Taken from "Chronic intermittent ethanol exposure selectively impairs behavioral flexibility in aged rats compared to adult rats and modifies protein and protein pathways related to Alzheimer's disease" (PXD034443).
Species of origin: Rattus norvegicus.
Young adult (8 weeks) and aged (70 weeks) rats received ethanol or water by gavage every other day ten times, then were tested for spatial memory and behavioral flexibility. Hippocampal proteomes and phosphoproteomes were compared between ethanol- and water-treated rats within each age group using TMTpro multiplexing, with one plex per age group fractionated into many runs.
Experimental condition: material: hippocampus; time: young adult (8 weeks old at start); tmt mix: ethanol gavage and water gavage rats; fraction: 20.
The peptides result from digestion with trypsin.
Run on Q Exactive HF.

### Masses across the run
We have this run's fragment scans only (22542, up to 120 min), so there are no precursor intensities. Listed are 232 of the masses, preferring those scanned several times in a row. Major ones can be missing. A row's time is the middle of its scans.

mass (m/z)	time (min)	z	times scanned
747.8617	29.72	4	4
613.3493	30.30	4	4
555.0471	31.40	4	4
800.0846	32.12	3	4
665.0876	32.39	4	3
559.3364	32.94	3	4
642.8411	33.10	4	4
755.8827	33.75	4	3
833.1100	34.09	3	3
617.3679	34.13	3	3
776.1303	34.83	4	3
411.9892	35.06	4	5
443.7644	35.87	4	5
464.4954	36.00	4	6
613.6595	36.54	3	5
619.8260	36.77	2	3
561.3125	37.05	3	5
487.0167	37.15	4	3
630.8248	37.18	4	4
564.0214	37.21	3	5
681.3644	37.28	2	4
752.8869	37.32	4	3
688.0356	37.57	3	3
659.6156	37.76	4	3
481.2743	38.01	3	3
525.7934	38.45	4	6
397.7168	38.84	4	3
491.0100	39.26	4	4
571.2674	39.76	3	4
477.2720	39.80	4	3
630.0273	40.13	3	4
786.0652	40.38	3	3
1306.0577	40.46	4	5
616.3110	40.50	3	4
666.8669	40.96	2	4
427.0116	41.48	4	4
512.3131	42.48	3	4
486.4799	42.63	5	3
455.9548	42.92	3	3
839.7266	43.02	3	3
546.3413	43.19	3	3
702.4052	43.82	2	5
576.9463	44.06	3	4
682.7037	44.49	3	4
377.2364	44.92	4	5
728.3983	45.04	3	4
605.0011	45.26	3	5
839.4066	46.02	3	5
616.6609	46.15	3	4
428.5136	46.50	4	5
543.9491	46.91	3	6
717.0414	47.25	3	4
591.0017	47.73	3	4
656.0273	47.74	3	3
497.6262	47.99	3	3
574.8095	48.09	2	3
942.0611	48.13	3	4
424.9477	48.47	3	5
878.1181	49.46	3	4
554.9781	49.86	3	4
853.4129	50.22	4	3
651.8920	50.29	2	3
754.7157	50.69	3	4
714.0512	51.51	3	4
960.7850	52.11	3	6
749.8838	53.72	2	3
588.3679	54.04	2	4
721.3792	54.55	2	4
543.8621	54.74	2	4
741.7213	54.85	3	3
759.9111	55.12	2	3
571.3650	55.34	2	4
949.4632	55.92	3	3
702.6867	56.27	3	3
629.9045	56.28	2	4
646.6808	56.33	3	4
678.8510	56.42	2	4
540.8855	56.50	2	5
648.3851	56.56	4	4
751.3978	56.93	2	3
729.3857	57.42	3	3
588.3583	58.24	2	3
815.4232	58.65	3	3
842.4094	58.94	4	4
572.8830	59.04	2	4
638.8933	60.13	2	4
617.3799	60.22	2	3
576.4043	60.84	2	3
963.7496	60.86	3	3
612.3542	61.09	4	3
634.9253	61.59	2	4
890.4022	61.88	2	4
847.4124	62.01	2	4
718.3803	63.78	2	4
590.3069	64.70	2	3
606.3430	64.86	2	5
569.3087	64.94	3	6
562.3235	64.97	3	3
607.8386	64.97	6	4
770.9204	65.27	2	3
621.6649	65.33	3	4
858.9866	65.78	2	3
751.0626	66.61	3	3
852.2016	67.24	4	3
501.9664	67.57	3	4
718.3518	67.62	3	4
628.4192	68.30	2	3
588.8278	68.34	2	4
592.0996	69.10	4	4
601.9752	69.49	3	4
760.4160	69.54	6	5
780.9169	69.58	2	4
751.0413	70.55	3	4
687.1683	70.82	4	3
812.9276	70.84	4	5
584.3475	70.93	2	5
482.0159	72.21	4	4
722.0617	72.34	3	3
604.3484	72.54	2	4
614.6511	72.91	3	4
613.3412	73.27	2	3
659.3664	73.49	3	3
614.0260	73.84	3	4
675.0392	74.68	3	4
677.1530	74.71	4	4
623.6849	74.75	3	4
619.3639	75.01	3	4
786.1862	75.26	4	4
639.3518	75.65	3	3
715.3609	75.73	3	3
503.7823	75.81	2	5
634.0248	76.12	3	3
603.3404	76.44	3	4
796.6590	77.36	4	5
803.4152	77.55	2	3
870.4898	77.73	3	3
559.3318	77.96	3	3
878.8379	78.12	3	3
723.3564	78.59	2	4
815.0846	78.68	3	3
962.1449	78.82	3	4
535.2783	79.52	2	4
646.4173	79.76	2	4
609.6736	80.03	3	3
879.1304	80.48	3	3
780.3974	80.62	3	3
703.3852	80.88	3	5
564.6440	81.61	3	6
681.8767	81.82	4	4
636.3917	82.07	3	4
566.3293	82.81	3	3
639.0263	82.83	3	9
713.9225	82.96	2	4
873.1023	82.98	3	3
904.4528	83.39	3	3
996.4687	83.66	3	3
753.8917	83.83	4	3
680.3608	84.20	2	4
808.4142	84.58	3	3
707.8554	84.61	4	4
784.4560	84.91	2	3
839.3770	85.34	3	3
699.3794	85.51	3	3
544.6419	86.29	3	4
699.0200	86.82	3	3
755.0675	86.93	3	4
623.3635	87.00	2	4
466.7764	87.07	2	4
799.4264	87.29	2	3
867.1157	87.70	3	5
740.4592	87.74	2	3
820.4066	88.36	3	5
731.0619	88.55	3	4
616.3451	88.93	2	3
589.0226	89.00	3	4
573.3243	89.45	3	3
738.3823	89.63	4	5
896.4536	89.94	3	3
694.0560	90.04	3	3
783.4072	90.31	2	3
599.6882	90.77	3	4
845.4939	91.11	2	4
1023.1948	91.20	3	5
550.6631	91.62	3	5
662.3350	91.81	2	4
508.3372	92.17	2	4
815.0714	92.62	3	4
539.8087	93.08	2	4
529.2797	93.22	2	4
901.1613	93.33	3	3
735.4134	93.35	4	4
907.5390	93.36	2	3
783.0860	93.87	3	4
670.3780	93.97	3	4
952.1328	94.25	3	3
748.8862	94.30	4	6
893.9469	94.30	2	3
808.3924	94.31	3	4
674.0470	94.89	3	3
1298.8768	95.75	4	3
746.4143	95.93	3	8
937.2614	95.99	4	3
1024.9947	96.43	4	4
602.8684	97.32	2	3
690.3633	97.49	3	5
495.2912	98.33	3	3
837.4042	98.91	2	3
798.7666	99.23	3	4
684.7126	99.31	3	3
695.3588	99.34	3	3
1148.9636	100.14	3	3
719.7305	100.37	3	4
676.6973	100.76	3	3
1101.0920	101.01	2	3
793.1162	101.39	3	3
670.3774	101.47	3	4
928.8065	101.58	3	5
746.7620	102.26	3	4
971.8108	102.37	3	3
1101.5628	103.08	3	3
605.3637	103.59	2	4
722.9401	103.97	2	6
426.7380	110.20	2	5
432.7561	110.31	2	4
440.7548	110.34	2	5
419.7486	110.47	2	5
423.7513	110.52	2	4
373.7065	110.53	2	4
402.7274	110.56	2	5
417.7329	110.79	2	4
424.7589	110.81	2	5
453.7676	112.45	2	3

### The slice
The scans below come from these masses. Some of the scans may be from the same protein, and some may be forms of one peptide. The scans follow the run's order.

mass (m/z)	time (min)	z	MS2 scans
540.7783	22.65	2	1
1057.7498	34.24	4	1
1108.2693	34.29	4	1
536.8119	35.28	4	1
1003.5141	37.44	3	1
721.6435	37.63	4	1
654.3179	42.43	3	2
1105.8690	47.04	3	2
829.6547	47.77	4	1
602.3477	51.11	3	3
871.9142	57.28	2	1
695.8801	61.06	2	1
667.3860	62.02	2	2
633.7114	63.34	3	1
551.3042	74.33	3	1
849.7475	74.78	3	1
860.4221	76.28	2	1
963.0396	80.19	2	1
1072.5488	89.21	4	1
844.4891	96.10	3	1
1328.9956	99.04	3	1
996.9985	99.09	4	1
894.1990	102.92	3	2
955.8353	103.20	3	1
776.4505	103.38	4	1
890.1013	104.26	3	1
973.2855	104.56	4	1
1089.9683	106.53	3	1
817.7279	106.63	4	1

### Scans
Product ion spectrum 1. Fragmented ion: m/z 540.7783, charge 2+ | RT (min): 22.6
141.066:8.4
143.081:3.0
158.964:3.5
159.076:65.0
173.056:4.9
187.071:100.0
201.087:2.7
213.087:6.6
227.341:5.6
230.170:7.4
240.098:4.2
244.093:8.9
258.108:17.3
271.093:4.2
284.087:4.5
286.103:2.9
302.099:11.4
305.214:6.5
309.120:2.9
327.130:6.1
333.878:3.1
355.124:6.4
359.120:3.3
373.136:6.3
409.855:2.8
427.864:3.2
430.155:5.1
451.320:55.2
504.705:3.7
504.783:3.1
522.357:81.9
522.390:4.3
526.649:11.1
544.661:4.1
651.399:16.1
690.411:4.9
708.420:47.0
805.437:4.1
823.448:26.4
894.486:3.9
Explained peaks: y1 = 451.320, y2 = 522.357, y3 = 651.399, y4 = 708.420, y5 = 823.448, y6 = 894.486, b2 = 187.071, b3 = 258.108, b4 = 373.136, b5 = 430.155, y4-18 = 690.411, y5-18 = 805.437, b3-18 = 240.098, b4-18 = 355.124, a2 = 159.076, AA internal = 143.081, DG internal = 173.056, EA internal = 201.087, ADG internal = 244.093, DGE-18 internal = 284.087, DGE internal = 302.099, tag ion = 305.214
Match: DAADGEAK[TMTpro] [99%]
Protein: Brain acid soluble protein 1 (Basp1, Q05175)

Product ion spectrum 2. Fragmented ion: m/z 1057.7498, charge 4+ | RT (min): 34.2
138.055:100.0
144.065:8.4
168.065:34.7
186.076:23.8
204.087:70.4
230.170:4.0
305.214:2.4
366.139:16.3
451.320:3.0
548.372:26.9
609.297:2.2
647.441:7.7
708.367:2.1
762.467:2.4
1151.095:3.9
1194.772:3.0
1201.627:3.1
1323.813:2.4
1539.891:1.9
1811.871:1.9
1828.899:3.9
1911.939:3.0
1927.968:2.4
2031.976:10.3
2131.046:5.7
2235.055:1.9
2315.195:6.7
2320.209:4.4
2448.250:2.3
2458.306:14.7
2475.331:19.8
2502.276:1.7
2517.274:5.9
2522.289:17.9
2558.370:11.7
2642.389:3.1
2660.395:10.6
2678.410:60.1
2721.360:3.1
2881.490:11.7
Explained peaks: y1 = 451.320, y2 = 548.372, y3 = 647.441, y4 = 762.467, y5 = 1194.772, y6 = 1323.813, y8 = 1539.891, b3 = 609.297, b4 = 708.367, b11 = 1828.899, b12 = 1927.968, b11-17 = 1811.871, ox HexNAc fragment = 138.055, ox HexNAc fragment = 144.065, ox HexNAc-2H2O = 168.065, ox HexNAc-H2O = 186.076, ox HexNAc = 204.087, ox HexHexNAc = 366.139, Y0 = 2475.331, Y1 = 2678.410, Y2 = 2881.490, tag ion = 305.214
Match: [TMTpro]-GSC[Carbamidomethyl]VNNSEEK[TMTpro]DVPK[TMTpro] with an N-glycan of about 1753 Da, composition not settled [90%]
Protein: receptor protein-tyrosine kinase (Epha4, D3ZZK3)

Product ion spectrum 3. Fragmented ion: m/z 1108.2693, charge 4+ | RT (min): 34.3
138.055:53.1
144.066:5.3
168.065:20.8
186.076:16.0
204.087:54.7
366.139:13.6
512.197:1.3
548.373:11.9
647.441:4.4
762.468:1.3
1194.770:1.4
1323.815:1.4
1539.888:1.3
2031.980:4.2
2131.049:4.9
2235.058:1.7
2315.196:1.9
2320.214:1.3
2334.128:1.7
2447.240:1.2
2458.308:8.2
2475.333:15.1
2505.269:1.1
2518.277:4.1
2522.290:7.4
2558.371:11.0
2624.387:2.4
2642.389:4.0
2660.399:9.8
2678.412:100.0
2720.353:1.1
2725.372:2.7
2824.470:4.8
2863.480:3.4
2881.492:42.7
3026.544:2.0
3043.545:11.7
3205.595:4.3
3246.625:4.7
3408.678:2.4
Explained peaks: y2 = 548.373, y3 = 647.441, y4 = 762.468, y5 = 1194.770, y6 = 1323.815, y8 = 1539.888, ox HexNAc fragment = 138.055, ox HexNAc fragment = 144.066, ox HexNAc-2H2O = 168.065, ox HexNAc-H2O = 186.076, ox HexNAc = 204.087, ox HexHexNAc = 366.139, Y0 = 2475.333, Y1 = 2678.412, Y2 = 2881.492, Y3 = 3043.545, Y4 = 3205.595
Match: [TMTpro]-GSC[Carbamidomethyl]VNNSEEK[TMTpro]DVPK[TMTpro] plus an N-glycan near 1955 Da; its composition is open [90%]
Protein: receptor protein-tyrosine kinase (Epha4, D3ZZK3)

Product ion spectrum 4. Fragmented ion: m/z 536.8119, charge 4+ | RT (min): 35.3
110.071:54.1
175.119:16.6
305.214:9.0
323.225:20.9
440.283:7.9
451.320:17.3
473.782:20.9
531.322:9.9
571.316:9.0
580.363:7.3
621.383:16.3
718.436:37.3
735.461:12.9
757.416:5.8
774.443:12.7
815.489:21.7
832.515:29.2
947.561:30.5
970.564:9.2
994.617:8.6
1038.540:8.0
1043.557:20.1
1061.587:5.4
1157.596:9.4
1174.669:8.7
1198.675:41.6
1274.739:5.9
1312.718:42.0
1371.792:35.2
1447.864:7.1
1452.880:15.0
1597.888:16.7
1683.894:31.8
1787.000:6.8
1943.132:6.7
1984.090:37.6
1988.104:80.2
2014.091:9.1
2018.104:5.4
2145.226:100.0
Explained peaks: y1 = 175.119, y6 = 735.461, y7 = 832.515, y8^2+ = 473.782, y9 = 1061.587, y10 = 1174.669, b4 = 774.443, b6 = 970.564, b8 = 1198.675, b9 = 1312.718, y5-17 = 621.383, y6-17 = 718.436, y7-17 = 815.489, b2-17 = 531.322, b4-17 = 757.416, tag ion = 305.214
Match: [TMTpro]-SRPEPVLDNPPPRPIR [90%]
Protein: Galactose-3-O-sulfotransferase 3 (Gal3st3, F7F952)

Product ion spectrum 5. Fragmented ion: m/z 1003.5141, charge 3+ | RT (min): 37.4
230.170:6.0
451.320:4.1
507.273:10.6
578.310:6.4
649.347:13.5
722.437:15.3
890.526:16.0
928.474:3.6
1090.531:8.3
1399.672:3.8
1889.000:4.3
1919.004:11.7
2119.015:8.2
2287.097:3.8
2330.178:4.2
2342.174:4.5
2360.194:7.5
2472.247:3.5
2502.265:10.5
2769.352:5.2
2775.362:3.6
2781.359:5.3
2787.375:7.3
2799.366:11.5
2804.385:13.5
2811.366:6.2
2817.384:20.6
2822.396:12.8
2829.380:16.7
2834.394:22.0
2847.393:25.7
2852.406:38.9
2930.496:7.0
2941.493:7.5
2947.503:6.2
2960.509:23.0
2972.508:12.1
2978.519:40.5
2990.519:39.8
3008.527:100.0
Explained peaks: y1 = 451.320, y4 = 722.437, y6 = 890.526, y11 = 1399.672, y13 = 1919.004, y18 = 2360.194, y20 = 2502.265, b2 = 507.273, b3 = 578.310, b4 = 649.347, b9 = 1090.531, b16 = 2119.015, b18 = 2287.097, y18-18 = 2342.174, precursor = 3008.527
Match: [TMTpro]-SDAAPAASDSK[TMTpro]PSSAEPAPSSK[TMTpro] with a calcium ion in place of two protons (+37.947 Da) (unlocalised) [40%]
Protein: a variant or close relative of Brain acid soluble protein 1 (Basp1, Q05175), if the peptide is right

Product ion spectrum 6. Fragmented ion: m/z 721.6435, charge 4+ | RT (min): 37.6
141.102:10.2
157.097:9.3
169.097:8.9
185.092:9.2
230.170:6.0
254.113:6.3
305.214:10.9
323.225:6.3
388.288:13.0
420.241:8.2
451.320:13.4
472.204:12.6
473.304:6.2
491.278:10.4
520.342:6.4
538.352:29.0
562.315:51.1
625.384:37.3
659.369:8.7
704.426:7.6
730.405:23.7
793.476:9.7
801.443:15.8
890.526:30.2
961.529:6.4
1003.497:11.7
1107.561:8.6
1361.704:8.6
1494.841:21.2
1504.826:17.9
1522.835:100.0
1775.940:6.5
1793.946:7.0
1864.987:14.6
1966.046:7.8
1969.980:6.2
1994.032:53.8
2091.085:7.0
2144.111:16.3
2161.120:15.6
Explained peaks: y1 = 451.320, y2 = 538.352, y3 = 625.384, y5 = 793.476, y6 = 890.526, b1 = 420.241, b2 = 491.278, b3 = 562.315, b4 = 659.369, b5 = 730.405, b6 = 801.443, b8 = 1003.497, b10 = 1522.835, b13 = 1793.946, b14 = 1864.987, b15 = 1994.032, b16 = 2091.085, y2-18 = 520.342, y4-18 = 704.426, b10-18 = 1504.826, b13-18 = 1775.940, b17-18 = 2144.111, a10 = 1494.841, a15 = 1966.046, AP-28 internal = 141.102, PS-28 internal = 157.097, AP internal = 169.097, PS internal = 185.092, PSSAE internal = 472.204, tag ion = 305.214
Match: [TMTpro]-DAAPAASDSK[TMTpro]PSSAEPAPSSK[TMTpro] [99%]
Protein: a variant or close relative of Brain acid soluble protein 1 (Basp1, Q05175)

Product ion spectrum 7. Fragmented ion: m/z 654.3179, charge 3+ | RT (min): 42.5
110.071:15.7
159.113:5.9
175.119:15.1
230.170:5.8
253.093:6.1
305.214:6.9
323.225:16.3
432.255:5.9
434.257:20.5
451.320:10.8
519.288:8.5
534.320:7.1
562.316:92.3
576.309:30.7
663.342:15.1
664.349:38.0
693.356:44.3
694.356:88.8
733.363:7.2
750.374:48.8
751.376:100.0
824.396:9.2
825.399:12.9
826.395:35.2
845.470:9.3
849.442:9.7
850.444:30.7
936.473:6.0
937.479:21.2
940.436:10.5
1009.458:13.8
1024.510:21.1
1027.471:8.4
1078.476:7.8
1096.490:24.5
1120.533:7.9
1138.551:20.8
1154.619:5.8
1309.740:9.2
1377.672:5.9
Explained peaks: y1 = 175.119, y4 = 432.255, y5 = 519.288, y6 = 576.309, y7 = 663.342, y8 = 750.374, y9 = 849.442, y10 = 936.473, b1 = 434.257, b2 = 562.316, b3 = 693.356, b4 = 824.396, a2 = 534.320, tag ion = 305.214
Match: [TMTpro]-EQMMNSSVSSGSGSLR [99%]
Protein: a variant or close relative of Disks large homolog 1 (Dlg1, Q62696)

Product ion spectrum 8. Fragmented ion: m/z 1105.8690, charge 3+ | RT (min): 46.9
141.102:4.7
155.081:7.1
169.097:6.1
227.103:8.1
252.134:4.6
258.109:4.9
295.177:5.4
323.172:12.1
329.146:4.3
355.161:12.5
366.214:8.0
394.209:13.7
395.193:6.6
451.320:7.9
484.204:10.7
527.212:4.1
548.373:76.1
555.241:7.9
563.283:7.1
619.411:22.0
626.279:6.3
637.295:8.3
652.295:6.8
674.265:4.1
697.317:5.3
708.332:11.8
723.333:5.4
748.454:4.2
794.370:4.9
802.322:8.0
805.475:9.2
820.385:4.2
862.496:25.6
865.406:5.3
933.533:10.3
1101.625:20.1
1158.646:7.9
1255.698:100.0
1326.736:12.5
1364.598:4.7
Explained peaks: y1 = 451.320, y2 = 548.373, y3 = 619.411, y4 = 748.454, y5 = 805.475, y6 = 862.496, y7 = 933.533, y9 = 1101.625, y10 = 1158.646, y11 = 1255.698, y12 = 1326.736, b7 = 674.265, b8 = 802.322, b14 = 1364.598, y4-17^2+ = 366.214, b6-18 = 527.212, PA-28 internal = 141.102, PG internal = 155.081, PA internal = 169.097, PE internal = 227.103, PGP internal = 252.134, EQ internal = 258.109, APGP internal = 323.172, QEA internal = 329.146, EQP internal = 355.161, PGPAA internal = 394.209, PEPA internal = 395.193, EEQP internal = 484.204, PEQEA internal = 555.241, PEPAPA internal = 563.283, PEQEAA internal = 626.279, PAPEQE internal = 652.295
Match: SEGAAEEQPEPAPAPEQEAAAPGPAAGGEAPK[TMTpro] [90%]
Protein: Brain acid soluble protein 1 (Basp1, Q05175)

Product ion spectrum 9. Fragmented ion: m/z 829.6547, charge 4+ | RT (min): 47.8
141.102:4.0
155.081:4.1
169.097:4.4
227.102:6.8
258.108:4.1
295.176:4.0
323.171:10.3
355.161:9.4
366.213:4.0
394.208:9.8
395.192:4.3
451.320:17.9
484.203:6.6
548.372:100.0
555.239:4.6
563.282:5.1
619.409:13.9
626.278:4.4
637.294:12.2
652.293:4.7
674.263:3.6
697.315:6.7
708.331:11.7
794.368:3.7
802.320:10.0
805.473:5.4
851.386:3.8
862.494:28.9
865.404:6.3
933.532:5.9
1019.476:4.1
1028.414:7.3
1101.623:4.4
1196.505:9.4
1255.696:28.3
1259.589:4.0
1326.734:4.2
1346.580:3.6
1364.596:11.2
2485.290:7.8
The same neutral mass as scan 8, at another charge. Shared peaks include scan 8's y2, y3, y5, y6, y7, y9, y11 and y12.
Explained peaks: y1 = 451.320, y2 = 548.372, y3 = 619.409, y5 = 805.473, y6 = 862.494, y7 = 933.532, y9 = 1101.623, y11 = 1255.696, y12 = 1326.734, b7 = 674.263, b8 = 802.320, b10 = 1028.414, b12 = 1196.505, b14 = 1364.596, y4-17^2+ = 366.213, b14-18 = 1346.580, PA-28 internal = 141.102, PG internal = 155.081, PA internal = 169.097, PE internal = 227.102, EQ internal = 258.108, APGP internal = 323.171, EQP internal = 355.161, PGPAA internal = 394.208, PEPA internal = 395.192, EEQP internal = 484.203, PEQEA internal = 555.239, PEPAPA internal = 563.282, PEQEAA internal = 626.278, PAPEQE internal = 652.293
Match: SEGAAEEQPEPAPAPEQEAAAPGPAAGGEAPK[TMTpro] [90%]
Protein: Brain acid soluble protein 1 (Basp1, Q05175)

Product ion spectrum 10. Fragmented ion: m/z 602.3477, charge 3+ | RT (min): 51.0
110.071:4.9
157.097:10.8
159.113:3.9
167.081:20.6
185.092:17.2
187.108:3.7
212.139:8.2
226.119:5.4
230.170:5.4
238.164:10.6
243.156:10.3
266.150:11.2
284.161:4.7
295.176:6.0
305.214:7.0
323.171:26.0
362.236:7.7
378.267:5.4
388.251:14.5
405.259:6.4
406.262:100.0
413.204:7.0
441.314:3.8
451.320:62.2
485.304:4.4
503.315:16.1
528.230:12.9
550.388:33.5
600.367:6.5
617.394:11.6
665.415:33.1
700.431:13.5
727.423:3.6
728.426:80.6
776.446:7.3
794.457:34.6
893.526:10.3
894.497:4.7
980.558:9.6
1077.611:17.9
Explained peaks: y1 = 451.320, y2 = 550.388, y3 = 665.415, y4 = 794.457, y5 = 893.526, y6 = 980.558, y7 = 1077.611, b1 = 406.262, b2 = 503.315, b3 = 600.367, b4 = 728.426, y4-18 = 776.446, b2-18 = 485.304, b6-18 = 894.497, a1 = 378.267, a4 = 700.431, PS-28 internal = 157.097, SV-28 internal = 159.113, PS-18 internal = 167.081, PS internal = 185.092, SV internal = 187.108, PQ internal = 226.119, PSV-18 internal = 266.150, PSV internal = 284.161, PPQ internal = 323.171, PSVE internal = 413.204, PSVED internal = 528.230, tag ion = 305.214
Match: [TMTpro]-TPPQPSVEDVK[TMTpro] [99%]
Protein: Dmx-like 2 (Dmxl2, F1M3W5)

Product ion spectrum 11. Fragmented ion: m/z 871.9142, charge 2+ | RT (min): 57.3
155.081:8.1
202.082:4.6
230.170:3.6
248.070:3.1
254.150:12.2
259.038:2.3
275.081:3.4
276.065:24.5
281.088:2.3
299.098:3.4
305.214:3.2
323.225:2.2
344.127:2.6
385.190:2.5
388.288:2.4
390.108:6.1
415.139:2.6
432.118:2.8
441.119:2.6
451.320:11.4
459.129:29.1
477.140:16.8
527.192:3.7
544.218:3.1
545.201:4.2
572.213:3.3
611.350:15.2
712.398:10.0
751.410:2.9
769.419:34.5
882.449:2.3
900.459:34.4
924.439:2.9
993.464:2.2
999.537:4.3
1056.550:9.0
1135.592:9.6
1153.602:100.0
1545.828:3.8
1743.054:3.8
Explained peaks: y1 = 451.320, y2 = 611.350, y3 = 712.398, y4 = 769.419, y5 = 900.459, y6 = 999.537, y7 = 1056.550, y8 = 1153.602, b2 = 276.065, b3 = 390.108, b4 = 477.140, y4-18 = 751.410, y5-18 = 882.449, y8-18 = 1135.592, b4-18 = 459.129, b5-18 = 572.213, a2 = 248.070, PG internal = 155.081, NS internal = 202.082, PGV internal = 254.150, C[Carbamidomethyl]N internal = 275.081, PGVM internal = 385.190, tag ion = 305.214
Match: DC[Carbamidomethyl]NSLPGVMGTC[Carbamidomethyl]K[TMTpro] [99%]
Protein: receptor protein-tyrosine kinase (Epha4, D3ZZK3)

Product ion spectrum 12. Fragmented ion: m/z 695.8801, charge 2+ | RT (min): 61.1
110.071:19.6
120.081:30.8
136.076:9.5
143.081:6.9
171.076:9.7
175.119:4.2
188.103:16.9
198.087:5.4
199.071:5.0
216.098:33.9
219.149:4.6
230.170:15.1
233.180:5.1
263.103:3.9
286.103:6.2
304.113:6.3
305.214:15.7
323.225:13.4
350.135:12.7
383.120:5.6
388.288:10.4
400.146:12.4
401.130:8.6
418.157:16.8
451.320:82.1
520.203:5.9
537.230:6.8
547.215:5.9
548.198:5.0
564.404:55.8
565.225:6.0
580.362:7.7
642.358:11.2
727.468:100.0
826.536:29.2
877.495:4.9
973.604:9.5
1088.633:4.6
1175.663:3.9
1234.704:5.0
Explained peaks: y1 = 451.320, y2 = 564.404, y3 = 727.468, y4 = 826.536, y5 = 973.604, y6 = 1088.633, y7 = 1175.663, b2 = 216.098, b4 = 418.157, b5 = 565.225, b2-18 = 198.087, b2-17 = 199.071, b3-17 = 286.103, b4-18 = 400.146, b4-17 = 401.130, b5-18 = 547.215, b5-17 = 548.198, a2 = 188.103, a5 = 537.230, DF internal = 263.103, TSD internal = 304.113, SDF internal = 350.135, F immonium = 120.081, Y immonium = 136.076, tag ion = 305.214
Match: NTSDFVYLK[TMTpro] [99%]
Protein: Disks large homolog 1 (Dlg1, Q62696)

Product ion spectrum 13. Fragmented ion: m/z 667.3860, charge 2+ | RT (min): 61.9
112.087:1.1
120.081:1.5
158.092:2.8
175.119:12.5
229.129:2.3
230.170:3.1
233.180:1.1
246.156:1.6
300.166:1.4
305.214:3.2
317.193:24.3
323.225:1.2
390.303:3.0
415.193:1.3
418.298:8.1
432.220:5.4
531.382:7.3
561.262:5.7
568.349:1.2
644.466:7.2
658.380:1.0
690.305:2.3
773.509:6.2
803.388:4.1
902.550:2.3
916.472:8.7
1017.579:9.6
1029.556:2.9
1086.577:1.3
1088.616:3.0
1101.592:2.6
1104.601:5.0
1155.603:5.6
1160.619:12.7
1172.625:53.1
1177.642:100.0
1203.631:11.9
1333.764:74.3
Explained peaks: y1 = 175.119, y2 = 246.156, y3 = 317.193, y4 = 432.220, y5 = 561.262, y6 = 690.305, y7 = 803.388, y8 = 916.472, b1 = 418.298, b2 = 531.382, b3 = 644.466, b4 = 773.509, b5 = 902.550, b6 = 1017.579, b7 = 1088.616, y1-17 = 158.092, y2-17 = 229.129, y3-17 = 300.166, y4-17 = 415.193, a1 = 390.303, precursor-18^2+ = 658.380, precursor = 1333.764, R-17 immonium = 112.087, tag ion = 305.214
Match: [TMTpro]-LLLEEDAAR [99%]
Protein: Inositol polyphosphate-4-phosphatase type I A (Inpp4a, Q62784)

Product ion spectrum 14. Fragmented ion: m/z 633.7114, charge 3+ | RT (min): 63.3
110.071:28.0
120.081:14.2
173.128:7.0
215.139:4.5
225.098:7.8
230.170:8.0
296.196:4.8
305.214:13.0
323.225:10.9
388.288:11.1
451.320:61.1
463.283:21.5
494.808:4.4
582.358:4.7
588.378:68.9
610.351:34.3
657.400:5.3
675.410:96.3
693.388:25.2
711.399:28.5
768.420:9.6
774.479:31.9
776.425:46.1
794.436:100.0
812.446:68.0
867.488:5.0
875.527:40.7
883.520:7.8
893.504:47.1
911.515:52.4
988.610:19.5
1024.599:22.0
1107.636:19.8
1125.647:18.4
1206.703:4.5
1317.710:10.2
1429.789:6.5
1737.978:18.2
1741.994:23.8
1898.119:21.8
Explained peaks: y1 = 451.320, y2 = 588.378, y3 = 675.410, y4 = 774.479, y5 = 875.527, y6 = 988.610, y6^2+ = 494.808, b2 = 463.283, b3 = 610.351, b4 = 711.399, b5 = 812.446, b6 = 911.515, b7 = 1024.599, b8 = 1125.647, y3-18 = 657.400, b4-18 = 693.388, b5-18 = 794.436, b6-18 = 893.504, b8-18 = 1107.636, b9-18 = 1206.703, a3 = 582.358, a6 = 883.520, LT internal = 215.139, SH internal = 225.098, H immonium = 110.071, F immonium = 120.081, tag ion = 305.214
Match: [TMTpro]-SAFTTVLTVSHK[TMTpro] [99%]
Protein: Dmx-like 2 (Dmxl2, F1M3W5)

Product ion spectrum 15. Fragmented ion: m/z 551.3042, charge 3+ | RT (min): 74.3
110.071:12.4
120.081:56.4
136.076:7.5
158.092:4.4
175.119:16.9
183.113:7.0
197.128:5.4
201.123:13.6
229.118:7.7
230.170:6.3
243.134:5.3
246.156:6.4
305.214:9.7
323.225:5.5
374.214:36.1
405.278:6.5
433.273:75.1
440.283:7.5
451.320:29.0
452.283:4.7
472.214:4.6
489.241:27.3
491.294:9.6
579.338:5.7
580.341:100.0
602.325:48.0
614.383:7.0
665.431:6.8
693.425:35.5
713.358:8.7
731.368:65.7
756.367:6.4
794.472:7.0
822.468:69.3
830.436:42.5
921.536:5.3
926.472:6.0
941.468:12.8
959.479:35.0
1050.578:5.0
Explained peaks: y1 = 175.119, y2 = 246.156, y3 = 374.214, y4 = 489.241, y5 = 602.325, y6 = 731.368, y7 = 830.436, y8 = 959.479, b1 = 433.273, b2 = 580.341, b3 = 693.425, b4 = 822.468, b5 = 921.536, b6 = 1050.578, y1-17 = 158.092, y4-17 = 472.214, y6-18 = 713.358, y8-18 = 941.468, a1 = 405.278, a3 = 665.431, a4 = 794.472, EV-28 internal = 201.123, EV internal = 229.118, LE internal = 243.134, F immonium = 120.081, tag ion = 305.214
Match: [TMTpro]-QFLEVELDQAR [99%]
Protein: Nuclear mitotic apparatus protein 1 (Numa1, F1LW91)

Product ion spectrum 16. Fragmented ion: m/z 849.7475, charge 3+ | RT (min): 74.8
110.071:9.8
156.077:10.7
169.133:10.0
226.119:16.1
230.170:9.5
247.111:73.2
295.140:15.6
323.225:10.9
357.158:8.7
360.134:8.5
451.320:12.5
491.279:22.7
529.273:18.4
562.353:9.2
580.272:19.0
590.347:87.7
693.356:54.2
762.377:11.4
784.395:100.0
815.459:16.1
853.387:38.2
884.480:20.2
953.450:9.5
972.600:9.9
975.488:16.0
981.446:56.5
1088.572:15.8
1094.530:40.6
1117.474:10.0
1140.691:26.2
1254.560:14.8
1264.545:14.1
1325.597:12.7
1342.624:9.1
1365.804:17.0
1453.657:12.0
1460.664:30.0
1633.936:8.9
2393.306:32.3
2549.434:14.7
Explained peaks: y5 = 529.273, y8 = 784.395, b2 = 491.279, b3 = 590.347, b5 = 815.459, b6 = 975.488, b7 = 1088.572, a3 = 562.353
Match: [TMTpro]-GEVPQC[Carbamidomethyl]LPVFC[Carbamidomethyl]GDPGTPAEGR [90%]
Protein: Multiple domain complement regulator 1 (Csmd1, Q45NC2)

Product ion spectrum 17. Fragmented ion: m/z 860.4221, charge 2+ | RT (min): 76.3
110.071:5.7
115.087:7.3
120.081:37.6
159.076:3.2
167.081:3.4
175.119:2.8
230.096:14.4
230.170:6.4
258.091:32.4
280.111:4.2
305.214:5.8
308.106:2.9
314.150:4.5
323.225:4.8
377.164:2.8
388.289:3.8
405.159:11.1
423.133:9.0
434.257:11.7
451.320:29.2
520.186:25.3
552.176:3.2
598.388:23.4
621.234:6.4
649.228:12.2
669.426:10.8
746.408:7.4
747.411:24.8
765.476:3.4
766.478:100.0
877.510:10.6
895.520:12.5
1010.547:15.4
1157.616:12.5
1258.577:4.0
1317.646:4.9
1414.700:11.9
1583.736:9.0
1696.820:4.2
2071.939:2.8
Explained peaks: y1 = 451.320, y2 = 598.388, y3 = 669.426, y4 = 766.478, y5 = 895.520, y6 = 1010.547, y7 = 1157.616, y8 = 1317.646, y9 = 1414.700, b2 = 159.076, y5-18 = 877.510, PC[Carbamidomethyl]-28 internal = 230.096, PC[Carbamidomethyl] internal = 258.091, C[Carbamidomethyl]F-28 internal = 280.111, C[Carbamidomethyl]F internal = 308.106, FPC[Carbamidomethyl] internal = 405.159, C[Carbamidomethyl]FD internal = 423.133, PC[Carbamidomethyl]FD internal = 520.186, C[Carbamidomethyl]FDE internal = 552.176, PC[Carbamidomethyl]FDE internal = 649.228, F immonium = 120.081, tag ion = 305.214
Match: SAFPC[Carbamidomethyl]FDEPAFK[TMTpro] [99%]
Protein: Leucyl-cystinyl aminopeptidase (Lnpep, P97629)

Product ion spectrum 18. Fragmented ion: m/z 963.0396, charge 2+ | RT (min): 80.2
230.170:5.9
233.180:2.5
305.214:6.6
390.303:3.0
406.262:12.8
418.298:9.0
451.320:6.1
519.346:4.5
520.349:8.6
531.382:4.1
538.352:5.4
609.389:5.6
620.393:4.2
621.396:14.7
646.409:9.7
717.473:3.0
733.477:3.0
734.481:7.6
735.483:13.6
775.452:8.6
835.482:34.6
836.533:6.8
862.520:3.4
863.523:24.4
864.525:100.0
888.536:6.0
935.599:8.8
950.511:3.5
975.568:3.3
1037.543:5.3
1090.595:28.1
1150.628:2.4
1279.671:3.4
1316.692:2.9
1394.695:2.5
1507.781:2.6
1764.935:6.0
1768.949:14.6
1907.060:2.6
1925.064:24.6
Explained peaks: y1 = 451.320, y2 = 538.352, y3 = 609.389, y5 = 835.482, y6 = 950.511, y7 = 1037.543, y8 = 1150.628, y9 = 1279.671, y10 = 1394.695, y11 = 1507.781, b1 = 418.298, b2 = 531.382, b3 = 646.409, b4 = 775.452, b5 = 888.536, b6 = 975.568, b7 = 1090.595, b9 = 1316.692, a1 = 390.303, precursor = 1925.064, tag ion = 305.214
Match: [TMTpro]-LLDELSDPEASK[TMTpro] [99%]
Protein: Dmx-like 2 (Dmxl2, F1M3W5)

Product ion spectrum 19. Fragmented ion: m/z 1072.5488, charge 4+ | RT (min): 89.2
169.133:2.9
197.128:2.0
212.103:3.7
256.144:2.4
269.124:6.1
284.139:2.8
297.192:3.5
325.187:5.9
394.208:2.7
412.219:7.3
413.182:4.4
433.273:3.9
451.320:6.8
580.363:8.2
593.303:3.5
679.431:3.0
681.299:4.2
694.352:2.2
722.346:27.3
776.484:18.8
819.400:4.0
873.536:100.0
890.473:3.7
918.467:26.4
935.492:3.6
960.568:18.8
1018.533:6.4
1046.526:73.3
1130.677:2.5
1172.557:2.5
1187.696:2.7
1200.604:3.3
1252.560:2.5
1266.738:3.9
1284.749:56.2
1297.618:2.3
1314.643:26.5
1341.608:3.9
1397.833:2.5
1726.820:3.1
Explained peaks: y1 = 451.320, y2 = 580.363, y3 = 679.431, y4 = 776.484, y5 = 873.536, y6 = 960.568, y8 = 1130.677, y9 = 1187.696, y10 = 1284.749, y11 = 1397.833, b1 = 433.273, b2 = 593.303, b3 = 722.346, b4 = 819.400, b5 = 918.467, b6 = 1046.526, b8 = 1200.604, b9 = 1314.643, b12 = 1726.820, y10-18 = 1266.738, b9-17 = 1297.618, a3 = 694.352, a5 = 890.473, a6 = 1018.533, PV-28 internal = 169.133, PV internal = 197.128, NP internal = 212.103, PW-28 internal = 256.144, PGN internal = 269.124, PW internal = 284.139, PVQ internal = 325.187, PGGLS internal = 412.219, PWE internal = 413.182, PGNPWE internal = 681.299
Match: [TMTpro]-QC[Carbamidomethyl]EPVQPGNPWESGSLSSAAVTSESLPGGLSPPVEK[TMTpro] [99%]
Protein: Disks large homolog 1 (Dlg1, Q62696)

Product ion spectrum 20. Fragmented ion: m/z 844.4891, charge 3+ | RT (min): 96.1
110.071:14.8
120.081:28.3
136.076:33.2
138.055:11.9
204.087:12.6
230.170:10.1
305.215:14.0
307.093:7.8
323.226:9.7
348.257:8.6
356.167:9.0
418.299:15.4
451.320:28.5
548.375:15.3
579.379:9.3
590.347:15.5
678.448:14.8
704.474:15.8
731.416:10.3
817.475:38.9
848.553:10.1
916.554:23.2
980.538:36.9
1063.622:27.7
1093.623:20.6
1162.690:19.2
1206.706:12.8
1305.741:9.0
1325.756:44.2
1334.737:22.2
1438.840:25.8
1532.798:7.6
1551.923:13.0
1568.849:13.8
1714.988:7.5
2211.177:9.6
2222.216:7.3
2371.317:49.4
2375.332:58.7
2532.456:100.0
Explained peaks: y1 = 451.320, y2 = 548.375, y3 = 704.474, y5 = 916.554, y6 = 1063.622, y7 = 1162.690, y8 = 1325.756, y9 = 1438.840, y10 = 1551.923, y11 = 1714.988, b1 = 418.299, b3 = 590.347, b5 = 817.475, b6 = 980.538, b7 = 1093.623, b8 = 1206.706, F immonium = 120.081, Y immonium = 136.076, tag ion = 305.215
Match: [TMTpro]-LGDLNYLIYVFPDRPK[TMTpro] [99%]
Protein: Signal transducer and activator of transcription 5A (Stat5a, Q62771) (or a close relative)

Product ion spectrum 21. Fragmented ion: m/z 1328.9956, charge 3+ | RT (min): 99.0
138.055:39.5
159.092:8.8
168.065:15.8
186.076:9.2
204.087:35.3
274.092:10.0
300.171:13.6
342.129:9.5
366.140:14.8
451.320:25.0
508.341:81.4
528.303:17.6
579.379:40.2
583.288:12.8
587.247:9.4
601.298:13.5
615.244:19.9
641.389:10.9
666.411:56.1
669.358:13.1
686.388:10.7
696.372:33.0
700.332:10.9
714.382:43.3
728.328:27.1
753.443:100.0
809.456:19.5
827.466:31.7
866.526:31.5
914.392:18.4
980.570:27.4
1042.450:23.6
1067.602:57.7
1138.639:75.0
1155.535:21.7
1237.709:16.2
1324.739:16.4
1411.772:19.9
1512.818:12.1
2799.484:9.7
Explained peaks: y1 = 451.320, y2 = 508.341, y3 = 579.379, y4 = 666.411, y5 = 753.443, y6 = 866.526, y7 = 980.570, y8 = 1067.602, y9 = 1138.639, y10 = 1237.709, y11 = 1324.739, y12 = 1411.772, y13 = 1512.818, b2 = 300.171, b5 = 601.298, b6 = 714.382, b7 = 827.466, b5-18 = 583.288, b6-18 = 696.372, b7-18 = 809.456, a6 = 686.388, PED internal = 342.129, PEDC[Carbamidomethyl]L internal = 615.244, PEDC[Carbamidomethyl]LL internal = 728.328, W immonium = 159.092
Match: LWAETLLPEDC[Carbamidomethyl]LLGEQIC[Carbamidomethyl]ETTTSSVASNLSSAGK[TMTpro] [99%]
Protein: Dmx-like 2 (Dmxl2, F1M3W5)

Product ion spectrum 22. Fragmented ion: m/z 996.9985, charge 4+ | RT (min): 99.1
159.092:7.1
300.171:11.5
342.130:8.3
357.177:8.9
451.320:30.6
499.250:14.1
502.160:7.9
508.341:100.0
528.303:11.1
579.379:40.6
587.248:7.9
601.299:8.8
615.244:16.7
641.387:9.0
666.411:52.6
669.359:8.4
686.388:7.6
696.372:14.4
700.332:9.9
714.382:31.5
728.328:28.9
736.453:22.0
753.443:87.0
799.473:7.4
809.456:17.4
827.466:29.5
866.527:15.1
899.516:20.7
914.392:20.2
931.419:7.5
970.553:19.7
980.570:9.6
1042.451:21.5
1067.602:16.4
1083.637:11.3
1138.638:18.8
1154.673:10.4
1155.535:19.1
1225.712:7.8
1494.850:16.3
Same neutral mass as scan 21, at another charge and at about the same time. Recurring here: scan 21's y2, y3, y4, y5, y6, y7, y8 and y9.
Explained peaks: y1 = 451.320, y2 = 508.341, y3 = 579.379, y4 = 666.411, y5 = 753.443, y6 = 866.527, y7 = 980.570, y8 = 1067.602, y9 = 1138.638, b2 = 300.171, b5 = 601.299, b6 = 714.382, b7 = 827.466, b6-18 = 696.372, b7-18 = 809.456, a6 = 686.388, a7 = 799.473, PED internal = 342.130, PEDC[Carbamidomethyl] internal = 502.160, PEDC[Carbamidomethyl]L internal = 615.244, PEDC[Carbamidomethyl]LL internal = 728.328, W immonium = 159.092
Match: LWAETLLPEDC[Carbamidomethyl]LLGEQIC[Carbamidomethyl]ETTTSSVASNLSSAGK[TMTpro] [90%]
Protein: Dmx-like 2 (Dmxl2, F1M3W5)

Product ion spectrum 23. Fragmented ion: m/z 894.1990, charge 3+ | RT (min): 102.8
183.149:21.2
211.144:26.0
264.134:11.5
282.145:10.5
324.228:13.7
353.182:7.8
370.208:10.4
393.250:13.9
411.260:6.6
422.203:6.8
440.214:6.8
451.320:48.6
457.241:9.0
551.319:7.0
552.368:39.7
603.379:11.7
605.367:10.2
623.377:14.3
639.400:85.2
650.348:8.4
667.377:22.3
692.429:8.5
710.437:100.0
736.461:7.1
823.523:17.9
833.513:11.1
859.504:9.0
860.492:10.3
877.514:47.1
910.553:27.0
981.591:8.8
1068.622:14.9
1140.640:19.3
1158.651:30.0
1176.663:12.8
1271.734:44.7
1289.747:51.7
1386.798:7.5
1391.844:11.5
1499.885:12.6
Explained peaks: y1 = 451.320, y2 = 552.368, y3 = 639.400, y4 = 710.437, y5 = 823.523, y6 = 910.553, y7 = 981.591, y8 = 1068.622, y11 = 1391.844, b3 = 370.208, b4 = 457.241, b6 = 667.377, b8 = 877.514, b11 = 1176.663, b12 = 1289.747, b13 = 1386.798, b14 = 1499.885, y4-18 = 692.429, b3-17 = 353.182, b4-17 = 440.214, b6-17 = 650.348, b8-18 = 859.504, b8-17 = 860.492, b11-18 = 1158.651, b12-18 = 1271.734, PL-28 internal = 183.149, PL internal = 211.144, LPL internal = 324.228, PLLS internal = 411.260, PLPTTL internal = 623.377
Match: QLQSPLPLPTTLPLLSASIASTK[TMTpro] [99%]
Protein: Dmx-like 2 (Dmxl2, F1M3W5)

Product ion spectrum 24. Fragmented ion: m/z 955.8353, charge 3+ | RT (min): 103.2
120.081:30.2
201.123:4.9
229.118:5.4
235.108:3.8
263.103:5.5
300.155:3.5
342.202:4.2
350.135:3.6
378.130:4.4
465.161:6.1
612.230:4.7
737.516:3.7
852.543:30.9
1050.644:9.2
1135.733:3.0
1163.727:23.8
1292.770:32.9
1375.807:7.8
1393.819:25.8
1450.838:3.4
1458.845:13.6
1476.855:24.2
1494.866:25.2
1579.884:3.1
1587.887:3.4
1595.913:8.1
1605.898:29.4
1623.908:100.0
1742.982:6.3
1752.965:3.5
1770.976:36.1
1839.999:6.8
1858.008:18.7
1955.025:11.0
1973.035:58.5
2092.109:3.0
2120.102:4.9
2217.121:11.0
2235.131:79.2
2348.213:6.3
Explained peaks: b1 = 737.516, b2 = 852.543, b4 = 1050.644, b5 = 1163.727, b6 = 1292.770, b7 = 1393.819, b8 = 1494.866, b9 = 1623.908, b10 = 1770.976, b11 = 1858.008, b12 = 1973.035, b13 = 2120.102, b14 = 2235.131, b15 = 2348.213, y2-18 = 201.123, b7-18 = 1375.807, b8-18 = 1476.855, b9-18 = 1605.898, b10-18 = 1752.965, b11-18 = 1839.999, b12-18 = 1955.025, b14-18 = 2217.121, a5 = 1135.733, a9 = 1595.913, a10 = 1742.982, a13 = 2092.109, DL internal = 229.118, FS internal = 235.108, DF internal = 263.103, LDA internal = 300.155, DLL internal = 342.202, FSD internal = 350.135, DFD internal = 378.130, SDFD internal = 465.161, F immonium = 120.081
Match: [TMTpro]-K[TMTpro]DPTIETTEFSDFDLLDALS [99%]
Protein: Kininogen-1 (Kng1, P08934)

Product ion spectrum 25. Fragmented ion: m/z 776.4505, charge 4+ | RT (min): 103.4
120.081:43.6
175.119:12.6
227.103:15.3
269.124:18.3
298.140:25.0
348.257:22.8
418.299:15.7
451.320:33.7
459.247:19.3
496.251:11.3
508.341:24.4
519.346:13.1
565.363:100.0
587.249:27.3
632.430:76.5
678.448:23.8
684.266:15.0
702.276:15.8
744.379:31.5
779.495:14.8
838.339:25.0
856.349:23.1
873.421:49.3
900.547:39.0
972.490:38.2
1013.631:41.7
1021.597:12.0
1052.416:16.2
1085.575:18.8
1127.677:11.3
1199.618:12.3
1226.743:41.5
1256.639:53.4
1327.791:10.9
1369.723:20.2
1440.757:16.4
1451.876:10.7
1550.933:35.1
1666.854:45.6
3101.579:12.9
Explained peaks: y1 = 451.320, y2 = 508.341, y3 = 565.363, y4 = 678.448, y5 = 779.495, y8 = 1021.597, b1 = 418.299, b2 = 519.346, b3 = 632.430, b6 = 900.547, b7 = 1013.631, b8 = 1127.677, b9 = 1226.743, b10 = 1327.791, b12-18 = 1550.933, PGN internal = 269.124, PGNLN internal = 496.251
Match: [TMTpro]-ITLPGNLNVTLQVWDIGGQTIGGK[TMTpro] [99%]
Protein: Ras-related protein Rab-28 (Rab28, P51158)

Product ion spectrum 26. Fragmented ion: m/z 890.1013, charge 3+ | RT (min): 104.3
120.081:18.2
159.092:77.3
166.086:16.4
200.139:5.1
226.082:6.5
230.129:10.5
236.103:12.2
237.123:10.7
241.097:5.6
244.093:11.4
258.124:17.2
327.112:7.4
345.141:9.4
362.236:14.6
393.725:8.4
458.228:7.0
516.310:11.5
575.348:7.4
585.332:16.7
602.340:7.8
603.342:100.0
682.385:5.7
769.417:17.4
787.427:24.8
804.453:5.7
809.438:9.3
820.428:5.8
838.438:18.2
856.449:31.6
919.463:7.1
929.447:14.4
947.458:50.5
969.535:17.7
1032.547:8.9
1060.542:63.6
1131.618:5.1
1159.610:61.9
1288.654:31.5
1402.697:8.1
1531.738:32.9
Explained peaks: y1 = 166.086, y2 = 237.123, b1 = 362.236, b3 = 516.310, b4 = 603.342, b6 = 787.427, b7 = 947.458, b8 = 1060.542, b9 = 1159.610, b10 = 1288.654, b11 = 1402.697, b12 = 1531.738, b4-18 = 585.332, b5-18 = 682.385, b6-18 = 769.417, b7-18 = 929.447, a4 = 575.348, a7 = 919.463, a8 = 1032.547, a9 = 1131.618, EN-18 internal = 226.082, WA-28 internal = 230.129, EN internal = 244.093, WA internal = 258.124, TEN internal = 345.141, LTEN internal = 458.228, F immonium = 120.081, W immonium = 159.092
Match: [TMTpro]-GPGSPSC[Carbamidomethyl]LVENEGSLTENIWAF [99%]
Protein: SH2 domain containing 5 (Sh2d5, A0A096MJD8)

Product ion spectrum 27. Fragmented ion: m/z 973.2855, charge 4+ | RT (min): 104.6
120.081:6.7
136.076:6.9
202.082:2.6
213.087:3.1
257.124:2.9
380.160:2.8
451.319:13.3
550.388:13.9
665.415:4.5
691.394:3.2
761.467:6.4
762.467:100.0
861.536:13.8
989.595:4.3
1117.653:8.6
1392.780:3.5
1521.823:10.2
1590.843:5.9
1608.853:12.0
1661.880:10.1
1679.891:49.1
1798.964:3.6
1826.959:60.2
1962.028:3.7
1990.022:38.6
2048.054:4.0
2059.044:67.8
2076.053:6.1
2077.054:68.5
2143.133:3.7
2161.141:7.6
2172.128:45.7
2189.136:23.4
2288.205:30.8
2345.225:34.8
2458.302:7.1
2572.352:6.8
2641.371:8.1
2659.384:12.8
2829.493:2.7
Explained peaks: y1 = 451.319, y2 = 550.388, y3 = 665.415, y4 = 762.467, y5 = 861.536, y6 = 989.595, y8 = 1117.653, b4 = 691.394, b10 = 1392.780, b11 = 1521.823, b12 = 1608.853, b13 = 1679.891, b14 = 1826.959, b15 = 1990.022, b16 = 2077.054, b12-18 = 1590.843, b13-18 = 1661.880, b16-18 = 2059.044, b17-18 = 2172.128, a14 = 1798.964, a15 = 1962.028, NS internal = 202.082, PD internal = 213.087, GAQ internal = 257.124, F immonium = 120.081, Y immonium = 136.076
Match: [TMTpro]-ASLDRPFTSLESAFYSIVGLNSLGAQVPDVK[TMTpro] [99%]
Protein: Dolichyl-diphosphooligosaccharide--protein glycosyltransferase subunit 2 (Rpn2, P25235)

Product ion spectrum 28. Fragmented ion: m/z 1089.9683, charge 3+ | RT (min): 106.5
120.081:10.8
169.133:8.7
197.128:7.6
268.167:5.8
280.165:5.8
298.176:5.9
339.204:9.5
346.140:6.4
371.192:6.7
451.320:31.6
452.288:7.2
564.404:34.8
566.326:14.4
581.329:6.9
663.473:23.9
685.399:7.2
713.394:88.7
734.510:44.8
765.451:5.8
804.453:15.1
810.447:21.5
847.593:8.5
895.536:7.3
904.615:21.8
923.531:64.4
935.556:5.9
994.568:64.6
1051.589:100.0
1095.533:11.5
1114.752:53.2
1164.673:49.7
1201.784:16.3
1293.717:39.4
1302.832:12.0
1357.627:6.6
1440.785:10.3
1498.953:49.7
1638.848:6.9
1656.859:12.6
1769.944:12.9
Explained peaks: y1 = 451.320, y2 = 564.404, y3 = 663.473, y4 = 734.510, y5 = 847.593, y6 = 904.615, y8 = 1114.752, y9 = 1201.784, y10 = 1302.832, y12 = 1498.953, b2 = 566.326, b3 = 713.394, b4 = 810.447, b5 = 923.531, b6 = 994.568, b7 = 1051.589, b8 = 1164.673, b9 = 1293.717, b10 = 1440.785, b12 = 1656.859, b13 = 1769.944, b12-18 = 1638.848, a3 = 685.399, a5 = 895.536, PV-28 internal = 169.133, PV internal = 197.128, PLG internal = 268.167, PVT-18 internal = 280.165, PVT internal = 298.176, PIAG internal = 339.204, AGLE internal = 371.192, PIAGL internal = 452.288, PIAGLE internal = 581.329, F immonium = 120.081
Match: [TMTpro]-NFFPIAGLEFSELPVTSPLGIAVIK[TMTpro] [99%]
Protein: Dmx-like 2 (Dmxl2, F1M3W5)

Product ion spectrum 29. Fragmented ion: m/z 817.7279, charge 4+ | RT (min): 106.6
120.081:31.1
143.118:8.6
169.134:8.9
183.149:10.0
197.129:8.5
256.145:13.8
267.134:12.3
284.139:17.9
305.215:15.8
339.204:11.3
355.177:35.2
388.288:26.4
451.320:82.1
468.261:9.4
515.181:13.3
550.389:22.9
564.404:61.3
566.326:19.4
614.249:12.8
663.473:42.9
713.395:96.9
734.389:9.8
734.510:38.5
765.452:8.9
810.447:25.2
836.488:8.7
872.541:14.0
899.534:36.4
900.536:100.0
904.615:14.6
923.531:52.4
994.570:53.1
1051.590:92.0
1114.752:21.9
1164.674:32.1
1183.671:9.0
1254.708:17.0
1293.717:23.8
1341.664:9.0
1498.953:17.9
The same neutral mass as scan 28, in a different charge state and at about the same time. Recurring here: scan 28's b9, y1, y2, y3, y4, y6, y8 and y12.
Explained peaks: y1 = 451.320, y2 = 564.404, y3 = 663.473, y4 = 734.510, y6 = 904.615, y8 = 1114.752, y12 = 1498.953, b2 = 566.326, b3 = 713.395, b4 = 810.447, b5 = 923.531, b6 = 994.570, b7 = 1051.590, b8 = 1164.674, b9 = 1293.717, PV-28 internal = 169.134, PV internal = 197.129, PIAG internal = 339.204, F immonium = 120.081, tag ion = 305.215
Match: [TMTpro]-NFFPIAGLEFSELPVTSPLGIAVIK[TMTpro] [99%]
Protein: Dmx-like 2 (Dmxl2, F1M3W5)

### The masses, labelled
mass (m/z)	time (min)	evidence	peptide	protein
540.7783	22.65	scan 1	DAADGEAK[TMTpro]	Basp1
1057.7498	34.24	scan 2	[TMTpro]-GSC[Carbamidomethyl]VNNSEEK[TMTpro]DVPK[TMTpro], glycosylated (about 1753 Da of glycan, composition uncertain)	Epha4
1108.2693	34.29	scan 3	[TMTpro]-GSC[Carbamidomethyl]VNNSEEK[TMTpro]DVPK[TMTpro], glycosylated (about 1955 Da of glycan, composition uncertain)	Epha4
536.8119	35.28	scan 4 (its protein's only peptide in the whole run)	[TMTpro]-SRPEPVLDNPPPRPIR	Gal3st3 (rests on one peptide)
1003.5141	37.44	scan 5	[TMTpro]-SDAAPAASDSK[TMTpro]PSSAEPAPSSK[TMTpro] and a calcium ion in place of two protons (+37.947 Da), position not fixed by the fragments (only a guess)	a variant or close relative of Basp1, if the peptide is right
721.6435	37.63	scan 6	[TMTpro]-DAAPAASDSK[TMTpro]PSSAEPAPSSK[TMTpro]	a variant or close relative of Basp1
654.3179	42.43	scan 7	[TMTpro]-EQMMNSSVSSGSGSLR	a variant or close relative of Dlg1
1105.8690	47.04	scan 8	SEGAAEEQPEPAPAPEQEAAAPGPAAGGEAPK[TMTpro]	Basp1
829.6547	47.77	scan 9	SEGAAEEQPEPAPAPEQEAAAPGPAAGGEAPK[TMTpro]	Basp1
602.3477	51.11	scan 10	[TMTpro]-TPPQPSVEDVK[TMTpro]	Dmxl2
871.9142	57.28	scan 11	DC[Carbamidomethyl]NSLPGVMGTC[Carbamidomethyl]K[TMTpro]	Epha4
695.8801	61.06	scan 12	NTSDFVYLK[TMTpro]	Dlg1
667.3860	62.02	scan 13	[TMTpro]-LLLEEDAAR	Inpp4a
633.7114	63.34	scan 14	[TMTpro]-SAFTTVLTVSHK[TMTpro]	Dmxl2
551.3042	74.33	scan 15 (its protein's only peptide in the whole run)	[TMTpro]-QFLEVELDQAR	Numa1 (rests on one peptide)
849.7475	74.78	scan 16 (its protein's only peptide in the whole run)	[TMTpro]-GEVPQC[Carbamidomethyl]LPVFC[Carbamidomethyl]GDPGTPAEGR	Csmd1 (rests on one peptide)
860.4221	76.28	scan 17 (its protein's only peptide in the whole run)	SAFPC[Carbamidomethyl]FDEPAFK[TMTpro]	Lnpep (rests on one peptide)
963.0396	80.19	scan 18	[TMTpro]-LLDELSDPEASK[TMTpro]	Dmxl2
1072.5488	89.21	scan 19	[TMTpro]-QC[Carbamidomethyl]EPVQPGNPWESGSLSSAAVTSESLPGGLSPPVEK[TMTpro]	Dlg1
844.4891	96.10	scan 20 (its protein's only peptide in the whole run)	[TMTpro]-LGDLNYLIYVFPDRPK[TMTpro]	Stat5a (or a close relative) (rests on one peptide)
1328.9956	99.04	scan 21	LWAETLLPEDC[Carbamidomethyl]LLGEQIC[Carbamidomethyl]ETTTSSVASNLSSAGK[TMTpro]	Dmxl2
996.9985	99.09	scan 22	LWAETLLPEDC[Carbamidomethyl]LLGEQIC[Carbamidomethyl]ETTTSSVASNLSSAGK[TMTpro]	Dmxl2
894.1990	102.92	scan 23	QLQSPLPLPTTLPLLSASIASTK[TMTpro]	Dmxl2
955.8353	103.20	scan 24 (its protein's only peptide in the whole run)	[TMTpro]-K[TMTpro]DPTIETTEFSDFDLLDALS	Kng1 (rests on one peptide)
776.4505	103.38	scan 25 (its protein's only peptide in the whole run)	[TMTpro]-ITLPGNLNVTLQVWDIGGQTIGGK[TMTpro]	Rab28 (rests on one peptide)
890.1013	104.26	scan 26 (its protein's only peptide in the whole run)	[TMTpro]-GPGSPSC[Carbamidomethyl]LVENEGSLTENIWAF	Sh2d5 (rests on one peptide)
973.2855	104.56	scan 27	[TMTpro]-ASLDRPFTSLESAFYSIVGLNSLGAQVPDVK[TMTpro]	Rpn2
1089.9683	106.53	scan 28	[TMTpro]-NFFPIAGLEFSELPVTSPLGIAVIK[TMTpro]	Dmxl2
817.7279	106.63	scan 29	[TMTpro]-NFFPIAGLEFSELPVTSPLGIAVIK[TMTpro]	Dmxl2

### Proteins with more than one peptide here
- Scans 1, 6, 8 and 9: 3 peptides of Brain acid soluble protein 1 (Basp1, Q05175) or of its close relatives. Scan 5 may belong here too.
- Scans 2, 3 and 11: 2 peptides of receptor protein-tyrosine kinase (Epha4, D3ZZK3). These scans cover residues 107-119 and 231-244 of its 986 residues.
- Scans 7, 12 and 19: 3 peptides of Disks large homolog 1 (Dlg1, Q62696) or of its close relatives.
- Scans 10, 14, 18, 21, 22, 23, 28 and 29: 6 peptides of Dmx-like 2 (Dmxl2, F1M3W5). These scans cover residues 267-300, 632-643, 802-813, 2191-2213, 2239-2249 and 2523-2547 of its 3056 residues.